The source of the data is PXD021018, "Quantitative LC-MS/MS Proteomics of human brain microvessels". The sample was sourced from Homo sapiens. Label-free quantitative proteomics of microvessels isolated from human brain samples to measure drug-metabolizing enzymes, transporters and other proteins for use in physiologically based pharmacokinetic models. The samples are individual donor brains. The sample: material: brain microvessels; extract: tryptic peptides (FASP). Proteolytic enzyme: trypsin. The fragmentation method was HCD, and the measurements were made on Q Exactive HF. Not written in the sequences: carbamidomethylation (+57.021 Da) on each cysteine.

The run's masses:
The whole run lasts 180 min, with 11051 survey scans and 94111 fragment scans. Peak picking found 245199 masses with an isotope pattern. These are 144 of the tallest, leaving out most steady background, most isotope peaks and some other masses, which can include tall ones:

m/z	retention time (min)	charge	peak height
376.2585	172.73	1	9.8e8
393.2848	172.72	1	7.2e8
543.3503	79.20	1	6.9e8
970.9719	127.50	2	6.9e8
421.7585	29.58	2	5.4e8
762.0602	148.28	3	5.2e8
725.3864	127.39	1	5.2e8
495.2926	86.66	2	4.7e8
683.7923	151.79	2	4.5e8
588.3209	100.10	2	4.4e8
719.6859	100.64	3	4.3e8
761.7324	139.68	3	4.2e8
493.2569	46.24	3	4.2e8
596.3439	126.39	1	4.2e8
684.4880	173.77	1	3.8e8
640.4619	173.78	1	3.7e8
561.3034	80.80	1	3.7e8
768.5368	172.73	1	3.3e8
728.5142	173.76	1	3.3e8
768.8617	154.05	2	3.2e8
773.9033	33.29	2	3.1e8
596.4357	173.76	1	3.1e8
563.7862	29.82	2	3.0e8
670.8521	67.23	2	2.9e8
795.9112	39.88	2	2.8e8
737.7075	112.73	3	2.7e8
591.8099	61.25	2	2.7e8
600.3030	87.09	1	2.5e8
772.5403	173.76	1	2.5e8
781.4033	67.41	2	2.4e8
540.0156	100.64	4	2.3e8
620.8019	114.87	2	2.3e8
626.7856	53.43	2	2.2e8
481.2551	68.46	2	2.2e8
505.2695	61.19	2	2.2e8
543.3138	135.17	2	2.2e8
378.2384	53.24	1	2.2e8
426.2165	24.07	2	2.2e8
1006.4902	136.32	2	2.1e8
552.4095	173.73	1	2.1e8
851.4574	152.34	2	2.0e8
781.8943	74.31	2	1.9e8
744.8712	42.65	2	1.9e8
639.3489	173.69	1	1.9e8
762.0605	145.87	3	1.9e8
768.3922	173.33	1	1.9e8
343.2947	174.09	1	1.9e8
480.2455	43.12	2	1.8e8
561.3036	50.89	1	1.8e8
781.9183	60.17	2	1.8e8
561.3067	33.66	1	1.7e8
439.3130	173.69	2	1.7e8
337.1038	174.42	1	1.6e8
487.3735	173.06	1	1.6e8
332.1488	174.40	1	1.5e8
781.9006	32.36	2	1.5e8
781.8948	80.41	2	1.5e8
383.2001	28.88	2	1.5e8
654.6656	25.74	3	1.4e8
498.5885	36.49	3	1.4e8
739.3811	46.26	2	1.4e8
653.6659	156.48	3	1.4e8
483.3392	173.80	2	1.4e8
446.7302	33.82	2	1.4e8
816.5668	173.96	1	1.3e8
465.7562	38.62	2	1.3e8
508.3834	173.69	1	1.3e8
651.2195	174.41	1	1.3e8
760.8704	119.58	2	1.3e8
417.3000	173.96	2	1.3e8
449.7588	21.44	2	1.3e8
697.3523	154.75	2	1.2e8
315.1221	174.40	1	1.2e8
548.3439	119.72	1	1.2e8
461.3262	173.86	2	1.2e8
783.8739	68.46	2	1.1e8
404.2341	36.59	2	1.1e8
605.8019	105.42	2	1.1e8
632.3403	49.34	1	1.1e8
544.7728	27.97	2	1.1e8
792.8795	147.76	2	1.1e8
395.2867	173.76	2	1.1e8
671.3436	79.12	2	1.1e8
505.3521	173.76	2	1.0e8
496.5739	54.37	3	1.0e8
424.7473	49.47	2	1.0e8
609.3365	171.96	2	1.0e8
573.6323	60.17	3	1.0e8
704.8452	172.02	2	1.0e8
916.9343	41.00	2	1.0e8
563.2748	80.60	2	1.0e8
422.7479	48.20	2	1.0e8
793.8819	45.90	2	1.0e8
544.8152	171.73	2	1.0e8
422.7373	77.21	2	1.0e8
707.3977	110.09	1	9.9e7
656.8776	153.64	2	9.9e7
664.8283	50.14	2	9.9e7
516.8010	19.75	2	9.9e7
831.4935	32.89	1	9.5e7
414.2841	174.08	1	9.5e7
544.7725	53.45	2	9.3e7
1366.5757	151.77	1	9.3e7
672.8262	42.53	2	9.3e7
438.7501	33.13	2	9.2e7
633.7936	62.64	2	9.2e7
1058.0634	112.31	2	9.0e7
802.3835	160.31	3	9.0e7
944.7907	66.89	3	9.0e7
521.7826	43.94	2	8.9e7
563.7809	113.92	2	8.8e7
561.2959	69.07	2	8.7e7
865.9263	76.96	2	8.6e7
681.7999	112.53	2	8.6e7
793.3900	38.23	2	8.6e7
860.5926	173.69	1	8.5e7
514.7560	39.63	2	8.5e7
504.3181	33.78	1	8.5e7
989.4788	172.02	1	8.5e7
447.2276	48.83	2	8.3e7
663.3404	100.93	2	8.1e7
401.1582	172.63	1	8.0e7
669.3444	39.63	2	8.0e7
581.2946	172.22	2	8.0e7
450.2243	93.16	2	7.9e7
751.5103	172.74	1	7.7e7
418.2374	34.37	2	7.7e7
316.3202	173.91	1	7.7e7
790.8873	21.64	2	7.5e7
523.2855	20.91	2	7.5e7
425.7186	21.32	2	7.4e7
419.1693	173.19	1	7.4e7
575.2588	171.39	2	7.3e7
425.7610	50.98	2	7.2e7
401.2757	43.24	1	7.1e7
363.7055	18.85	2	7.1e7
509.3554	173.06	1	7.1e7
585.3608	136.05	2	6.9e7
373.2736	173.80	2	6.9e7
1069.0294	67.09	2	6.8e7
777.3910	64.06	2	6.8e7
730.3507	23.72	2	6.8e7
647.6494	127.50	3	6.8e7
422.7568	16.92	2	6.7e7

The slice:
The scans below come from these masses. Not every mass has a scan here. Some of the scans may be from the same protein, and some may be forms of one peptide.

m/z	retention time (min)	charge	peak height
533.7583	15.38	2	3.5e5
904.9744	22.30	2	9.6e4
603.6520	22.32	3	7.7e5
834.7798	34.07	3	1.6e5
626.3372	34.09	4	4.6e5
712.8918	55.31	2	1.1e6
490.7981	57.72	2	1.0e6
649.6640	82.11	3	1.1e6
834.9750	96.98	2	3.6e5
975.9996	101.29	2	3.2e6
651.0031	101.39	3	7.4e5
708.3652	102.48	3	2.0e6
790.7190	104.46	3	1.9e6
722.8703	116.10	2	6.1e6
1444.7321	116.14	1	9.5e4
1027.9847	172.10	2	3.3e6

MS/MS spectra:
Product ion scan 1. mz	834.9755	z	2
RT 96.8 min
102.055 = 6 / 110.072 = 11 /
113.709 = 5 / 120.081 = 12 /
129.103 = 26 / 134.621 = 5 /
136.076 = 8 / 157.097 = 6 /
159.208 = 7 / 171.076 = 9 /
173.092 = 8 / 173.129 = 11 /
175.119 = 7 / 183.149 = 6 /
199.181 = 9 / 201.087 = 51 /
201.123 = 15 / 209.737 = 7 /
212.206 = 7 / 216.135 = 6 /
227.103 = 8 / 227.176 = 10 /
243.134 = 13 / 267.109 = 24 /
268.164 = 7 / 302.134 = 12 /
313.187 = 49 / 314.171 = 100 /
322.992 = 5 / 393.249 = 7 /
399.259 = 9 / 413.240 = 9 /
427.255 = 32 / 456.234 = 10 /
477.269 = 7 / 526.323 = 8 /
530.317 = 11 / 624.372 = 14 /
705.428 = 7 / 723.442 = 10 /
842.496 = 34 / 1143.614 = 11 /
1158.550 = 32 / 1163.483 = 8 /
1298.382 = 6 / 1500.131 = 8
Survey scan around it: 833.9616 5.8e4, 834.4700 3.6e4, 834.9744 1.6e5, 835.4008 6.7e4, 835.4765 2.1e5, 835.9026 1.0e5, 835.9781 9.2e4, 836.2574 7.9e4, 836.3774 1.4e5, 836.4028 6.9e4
Peak identities:
y_5	530.317
y_8	842.496
y_11	1143.614
b_2	201.087
b_3	314.171
b_4	427.255
b_5	526.323
y_1-H2O	102.055
y_2-H2O	201.123
y_8-NH3²⁺	413.240
a_2	173.092
a_4	399.259
int. LL-CO	199.181
int. SK	216.135
int. LL	227.176
int. EL	243.134
int. TEA	302.134
int. PSK	313.187
int. PSKPIT	624.372
Match: AELLVTEAPSKPITVT, probability 0.90
Source protein: Basement membrane-specific heparan sulfate proteoglycan core protein (HSPG2, P98160)

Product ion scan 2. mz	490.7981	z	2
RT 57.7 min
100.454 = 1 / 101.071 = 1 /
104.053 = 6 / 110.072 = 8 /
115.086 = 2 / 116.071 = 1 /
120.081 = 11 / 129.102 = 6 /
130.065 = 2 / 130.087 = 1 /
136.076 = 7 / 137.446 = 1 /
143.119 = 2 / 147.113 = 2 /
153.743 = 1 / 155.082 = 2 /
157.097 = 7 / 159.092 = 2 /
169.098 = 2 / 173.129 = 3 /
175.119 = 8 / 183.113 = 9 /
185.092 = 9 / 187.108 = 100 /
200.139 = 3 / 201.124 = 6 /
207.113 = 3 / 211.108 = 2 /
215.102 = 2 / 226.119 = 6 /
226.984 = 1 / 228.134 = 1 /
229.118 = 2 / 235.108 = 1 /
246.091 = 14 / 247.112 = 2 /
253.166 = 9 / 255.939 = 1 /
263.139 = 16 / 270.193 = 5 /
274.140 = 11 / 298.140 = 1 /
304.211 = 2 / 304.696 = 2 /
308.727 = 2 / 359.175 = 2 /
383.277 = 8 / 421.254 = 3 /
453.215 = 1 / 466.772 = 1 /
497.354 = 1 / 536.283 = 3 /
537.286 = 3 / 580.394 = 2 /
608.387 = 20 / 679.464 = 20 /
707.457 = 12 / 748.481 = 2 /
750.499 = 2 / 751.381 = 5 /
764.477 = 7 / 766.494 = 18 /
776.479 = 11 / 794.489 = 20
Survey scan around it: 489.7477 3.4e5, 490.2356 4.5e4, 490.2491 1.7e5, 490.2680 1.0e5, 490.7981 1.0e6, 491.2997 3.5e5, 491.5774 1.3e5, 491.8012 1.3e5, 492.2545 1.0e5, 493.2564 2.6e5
Peak identities:
y_2	187.108
y_3	274.140
b_2	270.193
b_3	383.277
b_5	608.387
b_5²⁺	304.696
b_6	707.457
b_7	794.489
y_2-H2O	169.098
b_2-NH3	253.166
b_7-H2O	776.479
a_5	580.394
a_6	679.464
a_7	766.494
int. SP-CO	157.097
int. SP	185.092
int. QV-CO	200.139
int. PQ	226.119
int. QV	228.134
Q immonium	101.071
Match: LRLPQVSPA, probability 0.98
Source protein: Basement membrane-specific heparan sulfate proteoglycan core protein (HSPG2, P98160)

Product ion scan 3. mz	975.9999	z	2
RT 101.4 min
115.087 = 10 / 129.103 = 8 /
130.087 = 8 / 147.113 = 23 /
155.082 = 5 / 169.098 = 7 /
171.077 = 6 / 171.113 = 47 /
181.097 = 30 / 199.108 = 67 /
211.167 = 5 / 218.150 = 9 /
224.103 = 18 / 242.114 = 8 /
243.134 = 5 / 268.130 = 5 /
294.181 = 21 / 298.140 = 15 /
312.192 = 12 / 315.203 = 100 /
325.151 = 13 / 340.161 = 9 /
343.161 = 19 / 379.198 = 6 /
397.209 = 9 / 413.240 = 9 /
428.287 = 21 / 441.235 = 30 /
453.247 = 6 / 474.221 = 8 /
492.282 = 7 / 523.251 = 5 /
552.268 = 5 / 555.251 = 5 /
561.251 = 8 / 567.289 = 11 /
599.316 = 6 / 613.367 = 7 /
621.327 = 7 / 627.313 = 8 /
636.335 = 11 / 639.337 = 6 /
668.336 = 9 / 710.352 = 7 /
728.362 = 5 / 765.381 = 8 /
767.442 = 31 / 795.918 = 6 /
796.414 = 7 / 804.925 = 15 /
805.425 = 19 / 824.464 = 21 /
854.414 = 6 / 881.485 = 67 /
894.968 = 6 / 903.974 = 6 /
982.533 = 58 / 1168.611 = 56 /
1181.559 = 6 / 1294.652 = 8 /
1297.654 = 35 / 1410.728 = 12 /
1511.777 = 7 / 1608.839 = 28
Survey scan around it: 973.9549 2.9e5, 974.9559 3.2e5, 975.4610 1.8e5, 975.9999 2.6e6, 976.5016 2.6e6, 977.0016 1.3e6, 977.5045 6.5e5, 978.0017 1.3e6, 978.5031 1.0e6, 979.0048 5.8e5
Peak identities:
y_1	147.113
y_2	218.150
y_3	315.203
y_4	428.287
y_6	613.367
y_8	767.442
y_9	824.464
y_10	881.485
y_11	982.533
y_12	1168.611
y_13	1297.654
y_14	1410.728
y_15	1511.777
y_16	1608.839
y_16²⁺	804.925
y_18²⁺	903.974
b_3	242.114
b_4	343.161
y_1-H2O	129.103
y_1-NH3	130.087
y_16-H2O²⁺	795.918
y_16-NH3²⁺	796.414
y_18-H2O²⁺	894.968
b_3-H2O	224.103
b_4-H2O	325.151
b_6-H2O	523.251
b_7-H2O	636.335
b_8-H2O	765.381
int. GP	155.082
int. PA	169.098
int. PT-CO	171.113
int. PT-H2O	181.097
int. PT	199.108
int. LE	243.134
int. PTL-H2O	294.181
int. PTL	312.192
int. PGGQ	340.161
int. PTPT	397.209
int. TPTL	413.240
int. PTLE	441.235
int. PGGQL	453.247
int. PTLEW	627.313
int. PTPTLE	639.337
int. PTLEWT	728.362
y_16²⁺ 13C	805.425
Match: GSPTPTLEWTGGPGGQLPAK, probability 0.99
Source protein: Basement membrane-specific heparan sulfate proteoglycan core protein (HSPG2, P98160)

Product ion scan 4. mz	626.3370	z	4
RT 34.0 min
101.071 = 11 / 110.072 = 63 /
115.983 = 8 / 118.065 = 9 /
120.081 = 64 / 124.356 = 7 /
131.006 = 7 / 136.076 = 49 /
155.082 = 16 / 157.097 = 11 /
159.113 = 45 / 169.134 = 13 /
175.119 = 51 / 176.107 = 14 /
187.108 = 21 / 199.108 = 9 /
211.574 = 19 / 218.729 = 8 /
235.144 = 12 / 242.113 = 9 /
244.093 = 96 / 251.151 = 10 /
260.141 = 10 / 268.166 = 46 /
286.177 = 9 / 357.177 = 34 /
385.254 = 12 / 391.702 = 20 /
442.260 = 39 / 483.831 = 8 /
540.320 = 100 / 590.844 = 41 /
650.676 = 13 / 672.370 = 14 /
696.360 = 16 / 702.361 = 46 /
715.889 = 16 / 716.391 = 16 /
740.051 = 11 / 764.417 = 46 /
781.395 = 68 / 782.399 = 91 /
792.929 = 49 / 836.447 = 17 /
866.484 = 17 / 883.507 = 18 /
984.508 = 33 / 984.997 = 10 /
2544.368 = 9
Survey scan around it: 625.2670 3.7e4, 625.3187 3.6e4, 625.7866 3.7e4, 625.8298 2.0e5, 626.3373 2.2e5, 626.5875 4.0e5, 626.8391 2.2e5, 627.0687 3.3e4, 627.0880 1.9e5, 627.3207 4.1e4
Peak identities:
y_1	175.119
y_3	385.254
y_8	883.507
y_8²⁺	442.260
y_10²⁺	540.320
y_11²⁺	590.844
y_12²⁺	672.370
y_13²⁺	715.889
y_14²⁺	764.417
y_15²⁺	792.929
y_16²⁺	836.447
b_2	187.108
b_3	286.177
y_8-NH3	866.484
b_3-H2O	268.166
a_2	159.113
int. GP	155.082
int. TP	199.108
int. SGP	242.113
int. LH	251.151
H immonium	110.072
Y immonium	136.076
y_13²⁺ 13C	716.391
Match: VSVLHGTHSGPSYTPVPGSTRPIR, probability 0.99
Source protein: Basement membrane-specific heparan sulfate proteoglycan core protein (HSPG2, P98160)

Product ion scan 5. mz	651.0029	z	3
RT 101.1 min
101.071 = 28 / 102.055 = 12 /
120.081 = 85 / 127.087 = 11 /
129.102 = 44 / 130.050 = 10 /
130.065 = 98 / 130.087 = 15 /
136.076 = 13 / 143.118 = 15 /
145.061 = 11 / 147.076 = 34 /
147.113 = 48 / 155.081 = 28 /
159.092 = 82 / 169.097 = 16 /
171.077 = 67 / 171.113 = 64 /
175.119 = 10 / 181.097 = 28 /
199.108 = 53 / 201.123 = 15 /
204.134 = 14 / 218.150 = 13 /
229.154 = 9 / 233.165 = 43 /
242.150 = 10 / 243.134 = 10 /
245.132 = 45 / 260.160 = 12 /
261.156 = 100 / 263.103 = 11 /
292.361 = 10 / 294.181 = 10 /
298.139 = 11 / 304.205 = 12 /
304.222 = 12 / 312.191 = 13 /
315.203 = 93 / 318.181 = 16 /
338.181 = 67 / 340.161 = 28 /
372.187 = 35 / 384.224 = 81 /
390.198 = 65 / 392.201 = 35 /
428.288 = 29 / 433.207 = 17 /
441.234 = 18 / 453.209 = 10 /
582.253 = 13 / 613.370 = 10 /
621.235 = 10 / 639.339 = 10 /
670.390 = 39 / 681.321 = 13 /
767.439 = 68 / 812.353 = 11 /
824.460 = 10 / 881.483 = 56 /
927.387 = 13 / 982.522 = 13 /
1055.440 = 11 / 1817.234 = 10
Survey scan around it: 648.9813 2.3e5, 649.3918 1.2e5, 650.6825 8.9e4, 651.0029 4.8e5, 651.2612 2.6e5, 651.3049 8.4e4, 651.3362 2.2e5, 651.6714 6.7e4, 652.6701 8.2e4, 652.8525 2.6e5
The same neutral mass as scan 3, at another charge and at about the same time. The peaks in common include scan 3's y_2, y_3, y_4, y_6, y_8, y_9, y_10 and y_11.
Peak identities:
y_1	147.113
y_2	218.150
y_3	315.203
y_4	428.288
y_6	613.370
y_7	670.390
y_8	767.439
y_8²⁺	384.224
y_9	824.460
y_10	881.483
y_11	982.522
b_2	145.061
y_1-H2O	129.102
y_1-NH3	130.087
y_2-NH3	201.123
int. PTL-H2O	294.181
int. PTL	312.191
int. PGGQ	340.161
int. PTLE	441.234
int. PTPTLE	639.339
Q immonium	101.071
E immonium	102.055
W immonium	159.092
Match: GSPTPTLEWTGGPGGQLPAK, probability 0.99
Source protein: Basement membrane-specific heparan sulfate proteoglycan core protein (HSPG2, P98160)

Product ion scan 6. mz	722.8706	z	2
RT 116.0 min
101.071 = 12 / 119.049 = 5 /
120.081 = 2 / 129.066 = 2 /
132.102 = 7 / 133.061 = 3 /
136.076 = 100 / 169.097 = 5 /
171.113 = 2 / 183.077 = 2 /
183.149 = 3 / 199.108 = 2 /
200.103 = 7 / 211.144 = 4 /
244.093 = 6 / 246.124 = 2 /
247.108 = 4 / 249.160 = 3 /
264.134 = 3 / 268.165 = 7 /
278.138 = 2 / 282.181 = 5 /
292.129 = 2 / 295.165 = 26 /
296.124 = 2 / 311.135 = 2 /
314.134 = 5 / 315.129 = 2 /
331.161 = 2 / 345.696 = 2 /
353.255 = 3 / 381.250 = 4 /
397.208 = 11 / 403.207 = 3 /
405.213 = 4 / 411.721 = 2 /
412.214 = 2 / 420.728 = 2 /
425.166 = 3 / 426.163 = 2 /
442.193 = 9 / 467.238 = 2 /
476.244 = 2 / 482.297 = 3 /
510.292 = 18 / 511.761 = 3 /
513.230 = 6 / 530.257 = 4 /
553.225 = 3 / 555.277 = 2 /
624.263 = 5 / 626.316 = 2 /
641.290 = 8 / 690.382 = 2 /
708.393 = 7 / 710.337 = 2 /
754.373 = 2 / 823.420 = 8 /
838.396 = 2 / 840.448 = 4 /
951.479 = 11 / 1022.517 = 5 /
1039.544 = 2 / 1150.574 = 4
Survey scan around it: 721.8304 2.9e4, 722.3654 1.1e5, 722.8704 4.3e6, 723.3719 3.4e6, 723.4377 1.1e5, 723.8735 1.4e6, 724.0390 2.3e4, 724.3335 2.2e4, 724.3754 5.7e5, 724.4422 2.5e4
Peak identities:
y_1	132.102
y_2	295.165
y_7	838.396
b_2	211.144
b_3	282.181
b_4	381.250
b_5	510.292
b_7	708.393
b_8	823.420
b_9	951.479
b_10	1022.517
b_11	1150.574
y_3-H2O	405.213
b_7-H2O	690.382
a_2	183.149
a_4	353.255
a_5	482.297
int. PA	169.097
int. AV	171.113
int. PT	199.108
int. QA	200.103
int. DQ	244.093
int. QY-CO	264.134
int. PAV	268.165
int. QY	292.129
int. PTD-H2O	296.124
int. PTD	314.134
int. DQA	315.129
int. PAVE	397.208
int. PTDQ	442.193
int. PTDQA	513.230
int. PTDQAQ	641.290
Q immonium	101.071
Y immonium	136.076
Match: LPAVEPTDQAQYL, probability 0.99
Source protein: Basement membrane-specific heparan sulfate proteoglycan core protein (HSPG2, P98160)

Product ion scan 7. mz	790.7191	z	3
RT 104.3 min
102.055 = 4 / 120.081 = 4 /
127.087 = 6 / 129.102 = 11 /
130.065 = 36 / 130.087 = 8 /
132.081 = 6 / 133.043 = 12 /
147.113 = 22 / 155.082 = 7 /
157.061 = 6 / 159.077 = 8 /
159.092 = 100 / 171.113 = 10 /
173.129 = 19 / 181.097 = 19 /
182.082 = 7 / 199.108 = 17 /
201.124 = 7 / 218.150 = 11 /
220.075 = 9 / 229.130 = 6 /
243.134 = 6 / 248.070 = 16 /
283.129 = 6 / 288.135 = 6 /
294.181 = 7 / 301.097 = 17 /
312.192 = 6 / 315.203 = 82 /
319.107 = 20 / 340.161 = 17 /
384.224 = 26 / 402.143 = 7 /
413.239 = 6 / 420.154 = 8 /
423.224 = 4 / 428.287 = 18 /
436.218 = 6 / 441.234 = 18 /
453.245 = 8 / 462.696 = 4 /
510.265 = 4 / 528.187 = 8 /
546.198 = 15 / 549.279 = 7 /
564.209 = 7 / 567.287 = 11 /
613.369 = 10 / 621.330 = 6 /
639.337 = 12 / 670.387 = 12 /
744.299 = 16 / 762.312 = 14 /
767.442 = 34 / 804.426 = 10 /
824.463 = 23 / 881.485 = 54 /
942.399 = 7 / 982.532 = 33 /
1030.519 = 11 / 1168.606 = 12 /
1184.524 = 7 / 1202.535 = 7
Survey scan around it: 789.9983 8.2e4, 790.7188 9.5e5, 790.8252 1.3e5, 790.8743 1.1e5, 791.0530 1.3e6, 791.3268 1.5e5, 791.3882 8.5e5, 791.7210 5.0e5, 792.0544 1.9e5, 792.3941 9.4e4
Relative to scan 5, the neutral mass is about 419.15 Da heavier. Recurring here: that scan's y_4, y_6, y_7, y_8, y_8²⁺, y_9, y_10 and y_11. Shifted by that mass: that scan's b_2 to 564.209 (b_6 here).
Peak identities:
y_1	147.113
y_2	218.150
y_3	315.203
y_4	428.287
y_6	613.369
y_7	670.387
y_8	767.442
y_8²⁺	384.224
y_9	824.463
y_10	881.485
y_11	982.532
y_12	1168.606
b_2	248.070
b_3	319.107
b_4	420.154
b_6	564.209
b_8	762.312
b_12	1202.535
y_1-H2O	129.102
y_1-NH3	130.087
y_2-NH3	201.124
b_3-H2O	301.097
b_4-H2O	402.143
b_6-H2O	546.198
b_8-H2O	744.299
b_10-H2O	942.399
b_12-H2O	1184.524
a_1	133.043
a_2	220.075
int. GP-CO	127.087
int. GP	155.082
int. SA	159.077
int. PT-CO	171.113
int. PT-H2O	181.097
int. PT	199.108
int. LE	243.134
int. WT	288.135
int. PTL-H2O	294.181
int. PTL	312.192
int. PGGQ	340.161
int. TPTL	413.239
int. PTLE	441.234
int. PGGQL	453.245
int. PTPTLE	639.337
E immonium	102.055
W immonium	159.092
Match: CSATGSPTPTLEWTGGPGGQLPAK, probability 0.99
Source protein: Basement membrane-specific heparan sulfate proteoglycan core protein (HSPG2, P98160)

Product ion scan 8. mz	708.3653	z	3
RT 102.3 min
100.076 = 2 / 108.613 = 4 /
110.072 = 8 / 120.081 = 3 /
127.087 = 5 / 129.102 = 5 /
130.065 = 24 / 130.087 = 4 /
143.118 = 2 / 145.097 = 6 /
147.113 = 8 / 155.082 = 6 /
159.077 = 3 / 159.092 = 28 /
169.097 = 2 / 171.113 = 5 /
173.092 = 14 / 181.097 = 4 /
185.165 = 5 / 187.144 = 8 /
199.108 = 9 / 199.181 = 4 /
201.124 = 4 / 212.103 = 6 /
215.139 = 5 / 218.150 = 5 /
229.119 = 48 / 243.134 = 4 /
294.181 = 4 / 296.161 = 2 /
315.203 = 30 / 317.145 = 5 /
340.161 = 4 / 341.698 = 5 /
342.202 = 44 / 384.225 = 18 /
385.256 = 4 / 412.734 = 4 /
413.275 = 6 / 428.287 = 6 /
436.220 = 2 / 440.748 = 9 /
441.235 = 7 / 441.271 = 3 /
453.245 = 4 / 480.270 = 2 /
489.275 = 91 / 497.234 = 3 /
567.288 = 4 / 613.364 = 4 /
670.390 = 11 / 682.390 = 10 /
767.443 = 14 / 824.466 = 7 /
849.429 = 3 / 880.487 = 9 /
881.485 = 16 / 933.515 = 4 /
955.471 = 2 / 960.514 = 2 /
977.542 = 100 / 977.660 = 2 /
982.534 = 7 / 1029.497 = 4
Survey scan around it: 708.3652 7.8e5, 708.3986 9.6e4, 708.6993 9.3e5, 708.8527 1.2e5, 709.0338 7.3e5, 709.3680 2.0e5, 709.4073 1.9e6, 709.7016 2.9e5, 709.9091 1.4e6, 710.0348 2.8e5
Relative to scan 5, the neutral mass is about 172.09 Da heavier. The peaks in common include that scan's y_4, y_6, y_7, y_8, y_8²⁺, y_9, y_10 and y_11. Shifted by that mass: that scan's b_2 to 317.145 (b_4 here).
Peak identities:
y_1	147.113
y_2	218.150
y_3	315.203
y_4	428.287
y_6	613.364
y_7	670.390
y_8	767.443
y_8²⁺	384.225
y_9	824.466
y_9²⁺	412.734
y_10	881.485
y_11	982.534
b_2	173.092
b_4	317.145
b_10	955.471
y_1-H2O	129.102
y_1-NH3	130.087
y_2-NH3	201.124
b_2-H2O	155.082
b_3-H2O	212.103
b_6-H2O	497.234
a_2	145.097
int. PTP	296.161
int. PGGQ	340.161
int. PTLE	441.235
int. PGGQL	453.245
W immonium	159.092
Match: ATGSPTPTLEWTGGPGGQLPAK, probability 0.99
Source protein: Basement membrane-specific heparan sulfate proteoglycan core protein (HSPG2, P98160)

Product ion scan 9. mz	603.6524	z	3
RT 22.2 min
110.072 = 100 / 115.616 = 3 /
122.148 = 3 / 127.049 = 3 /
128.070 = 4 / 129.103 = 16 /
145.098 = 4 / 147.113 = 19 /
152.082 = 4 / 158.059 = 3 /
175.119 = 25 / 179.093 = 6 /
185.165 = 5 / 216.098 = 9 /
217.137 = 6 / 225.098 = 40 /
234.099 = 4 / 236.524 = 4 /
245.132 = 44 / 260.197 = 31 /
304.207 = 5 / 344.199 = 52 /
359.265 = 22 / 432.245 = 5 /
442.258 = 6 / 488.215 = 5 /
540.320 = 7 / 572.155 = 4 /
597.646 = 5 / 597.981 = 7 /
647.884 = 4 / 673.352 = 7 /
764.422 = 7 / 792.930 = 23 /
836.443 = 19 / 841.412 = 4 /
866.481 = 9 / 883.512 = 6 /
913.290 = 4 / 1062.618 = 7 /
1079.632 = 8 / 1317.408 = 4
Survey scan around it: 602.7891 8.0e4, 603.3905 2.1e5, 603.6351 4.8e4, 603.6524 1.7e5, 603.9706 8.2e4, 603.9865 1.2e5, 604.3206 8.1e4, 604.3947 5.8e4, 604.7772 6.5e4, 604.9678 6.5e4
Compared with scan 4, this peptide measures about 693.38 Da lighter. Shared peaks include that scan's y_1, y_8, y_8²⁺, y_10²⁺, y_14²⁺, y_15²⁺ and y_16²⁺.
Peak identities:
y_1	175.119
y_8	883.512
y_8²⁺	442.258
y_10	1079.632
y_10²⁺	540.320
y_14²⁺	764.422
y_15²⁺	792.930
y_16²⁺	836.443
b_2	225.098
y_8-NH3	866.481
precursor-H2O³⁺	597.646
precursor-NH3³⁺	597.981
H immonium	110.072
Match: HSGPSYTPVPGSTRPIR, probability 0.90
Source protein: Basement membrane-specific heparan sulfate proteoglycan core protein (HSPG2, P98160)

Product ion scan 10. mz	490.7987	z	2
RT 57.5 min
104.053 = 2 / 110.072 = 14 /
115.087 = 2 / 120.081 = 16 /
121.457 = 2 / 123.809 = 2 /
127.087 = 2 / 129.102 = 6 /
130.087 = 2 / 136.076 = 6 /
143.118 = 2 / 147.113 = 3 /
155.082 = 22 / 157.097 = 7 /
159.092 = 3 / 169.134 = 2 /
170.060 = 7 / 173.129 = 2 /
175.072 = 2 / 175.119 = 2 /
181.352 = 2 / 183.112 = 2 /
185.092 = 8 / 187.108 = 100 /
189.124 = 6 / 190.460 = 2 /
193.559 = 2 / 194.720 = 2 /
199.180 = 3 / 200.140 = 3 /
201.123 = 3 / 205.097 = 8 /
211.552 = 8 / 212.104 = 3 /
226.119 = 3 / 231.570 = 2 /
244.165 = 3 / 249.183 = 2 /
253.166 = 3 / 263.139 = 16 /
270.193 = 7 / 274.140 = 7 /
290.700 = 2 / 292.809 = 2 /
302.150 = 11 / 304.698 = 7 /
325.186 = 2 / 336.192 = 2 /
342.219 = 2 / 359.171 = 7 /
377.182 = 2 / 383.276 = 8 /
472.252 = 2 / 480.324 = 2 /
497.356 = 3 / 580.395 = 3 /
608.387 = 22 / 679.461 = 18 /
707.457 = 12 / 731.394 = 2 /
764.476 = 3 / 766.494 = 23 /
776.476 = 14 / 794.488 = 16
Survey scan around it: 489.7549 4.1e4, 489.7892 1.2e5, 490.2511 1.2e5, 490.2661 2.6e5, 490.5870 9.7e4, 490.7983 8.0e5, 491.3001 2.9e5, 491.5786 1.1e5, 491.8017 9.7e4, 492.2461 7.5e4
Same precursor as scan 2 and at about the same time. The peaks in common include scan 2's b_2, b_3, b_5, b_5²⁺, b_6, b_7, y_2 and y_3.
Peak identities:
y_2	187.108
y_3	274.140
b_2	270.193
b_3	383.276
b_4	480.324
b_5	608.387
b_5²⁺	304.698
b_6	707.457
b_7	794.488
b_2-NH3	253.166
b_7-H2O	776.476
a_5	580.395
a_6	679.461
a_7	766.494
int. SP-CO	157.097
int. SP	185.092
int. PQ	226.119
int. PQV	325.186
Match: LRLPQVSPA, probability 0.99
Source protein: Basement membrane-specific heparan sulfate proteoglycan core protein (HSPG2, P98160)

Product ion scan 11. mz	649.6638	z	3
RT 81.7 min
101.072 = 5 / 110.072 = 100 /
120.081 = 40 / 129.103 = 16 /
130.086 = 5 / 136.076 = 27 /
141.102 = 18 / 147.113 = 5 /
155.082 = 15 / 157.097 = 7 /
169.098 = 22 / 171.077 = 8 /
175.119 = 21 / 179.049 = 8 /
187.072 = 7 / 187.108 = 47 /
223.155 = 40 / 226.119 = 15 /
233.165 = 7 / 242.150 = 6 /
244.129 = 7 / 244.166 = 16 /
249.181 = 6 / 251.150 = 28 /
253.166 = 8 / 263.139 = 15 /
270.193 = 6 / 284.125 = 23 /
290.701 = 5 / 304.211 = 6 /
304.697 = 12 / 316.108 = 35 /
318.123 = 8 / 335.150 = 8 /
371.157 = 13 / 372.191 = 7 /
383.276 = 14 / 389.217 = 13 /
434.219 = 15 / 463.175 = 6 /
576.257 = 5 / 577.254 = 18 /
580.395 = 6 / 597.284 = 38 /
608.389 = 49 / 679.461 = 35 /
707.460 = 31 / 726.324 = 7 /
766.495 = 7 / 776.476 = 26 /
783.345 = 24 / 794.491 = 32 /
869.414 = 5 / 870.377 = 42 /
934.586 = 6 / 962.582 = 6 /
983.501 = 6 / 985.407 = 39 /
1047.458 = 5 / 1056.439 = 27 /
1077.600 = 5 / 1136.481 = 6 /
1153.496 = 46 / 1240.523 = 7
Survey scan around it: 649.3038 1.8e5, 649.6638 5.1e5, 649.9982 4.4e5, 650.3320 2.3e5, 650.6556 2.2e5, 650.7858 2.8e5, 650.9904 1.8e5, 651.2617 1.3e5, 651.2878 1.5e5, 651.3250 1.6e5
Relative to scan 10, the neutral mass is about 966.39 Da heavier. Shared peaks include that scan's b_2, b_3, b_5, b_5²⁺, b_6 and b_7. Shifted by that mass: scan 10's y_2 to 1153.496 (y_10 here), y_3 to 1240.523 (y_11 here).
Peak identities:
y_1	175.119
y_2	335.150
y_3	434.219
y_4	597.284
y_5	726.324
y_6	783.345
y_7	870.377
y_8	985.407
y_9	1056.439
y_10	1153.496
y_10²⁺	577.254
y_11	1240.523
b_2	270.193
b_3	383.276
b_5	608.389
b_5²⁺	304.697
b_6	707.460
b_7	794.491
b_9	962.582
b_10	1077.600
y_2-NH3	318.123
y_10-NH3	1136.481
b_2-NH3	253.166
b_7-H2O	776.476
a_5	580.395
a_6	679.461
a_7	766.495
a_9	934.586
int. PA-CO	141.102
int. PA	169.098
int. AD	187.072
int. VS	187.108
int. PQ	226.119
int. YV	263.139
int. PAD	284.125
int. SPAD	371.157
Q immonium	101.072
Y immonium	136.076
Match: LRLPQVSPADSGEYVCR, probability 0.99
Source protein: Basement membrane-specific heparan sulfate proteoglycan core protein (HSPG2, P98160)

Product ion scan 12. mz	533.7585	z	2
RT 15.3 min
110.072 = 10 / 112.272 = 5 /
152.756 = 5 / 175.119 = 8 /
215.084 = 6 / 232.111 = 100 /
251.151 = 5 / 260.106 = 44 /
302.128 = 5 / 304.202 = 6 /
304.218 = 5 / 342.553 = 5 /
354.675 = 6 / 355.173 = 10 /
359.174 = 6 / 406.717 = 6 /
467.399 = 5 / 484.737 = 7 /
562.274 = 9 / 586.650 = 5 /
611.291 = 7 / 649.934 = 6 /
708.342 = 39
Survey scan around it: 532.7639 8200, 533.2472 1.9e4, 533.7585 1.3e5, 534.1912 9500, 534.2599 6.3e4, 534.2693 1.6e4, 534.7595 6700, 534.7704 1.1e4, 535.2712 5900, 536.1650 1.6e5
Peak identities:
y_3	355.173
y_6	611.291
y_7	708.342
y_7²⁺	354.675
b_2	260.106
b_3	359.174
a_2	232.111
int. PGQAHA	562.274
H immonium	110.072
Match: CVVPGQAHAQ, probability 0.70
Source protein: Basement membrane-specific heparan sulfate proteoglycan core protein (HSPG2, P98160), if the peptide is right

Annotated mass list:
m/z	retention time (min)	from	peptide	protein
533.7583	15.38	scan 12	CVVPGQAHAQ (uncertain)	HSPG2, if the peptide is right
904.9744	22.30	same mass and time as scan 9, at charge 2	HSGPSYTPVPGSTRPIR	HSPG2
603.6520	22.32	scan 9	HSGPSYTPVPGSTRPIR	HSPG2
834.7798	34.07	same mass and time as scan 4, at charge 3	VSVLHGTHSGPSYTPVPGSTRPIR	HSPG2
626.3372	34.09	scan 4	VSVLHGTHSGPSYTPVPGSTRPIR	HSPG2
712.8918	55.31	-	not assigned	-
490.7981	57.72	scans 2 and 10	LRLPQVSPA	HSPG2
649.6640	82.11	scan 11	LRLPQVSPADSGEYVCR	HSPG2
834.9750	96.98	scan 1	AELLVTEAPSKPITVT	HSPG2
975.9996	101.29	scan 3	GSPTPTLEWTGGPGGQLPAK	HSPG2
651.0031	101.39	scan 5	GSPTPTLEWTGGPGGQLPAK	HSPG2
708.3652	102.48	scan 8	ATGSPTPTLEWTGGPGGQLPAK	HSPG2
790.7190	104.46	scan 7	CSATGSPTPTLEWTGGPGGQLPAK	HSPG2
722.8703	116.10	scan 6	LPAVEPTDQAQYL	HSPG2
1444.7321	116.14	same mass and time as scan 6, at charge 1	LPAVEPTDQAQYL	HSPG2
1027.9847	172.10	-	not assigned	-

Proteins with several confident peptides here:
- Scans 1, 2, 3, 4, 5, 6, 7, 8, 9, 10 and 11: 9 peptides of Basement membrane-specific heparan sulfate proteoglycan core protein (HSPG2, P98160). These scans cover residues 1759-1774, 1887-1910, 1920-1932, 2102-2118 and 2132-2155 of its 4391 residues. Scan 12 may belong here too.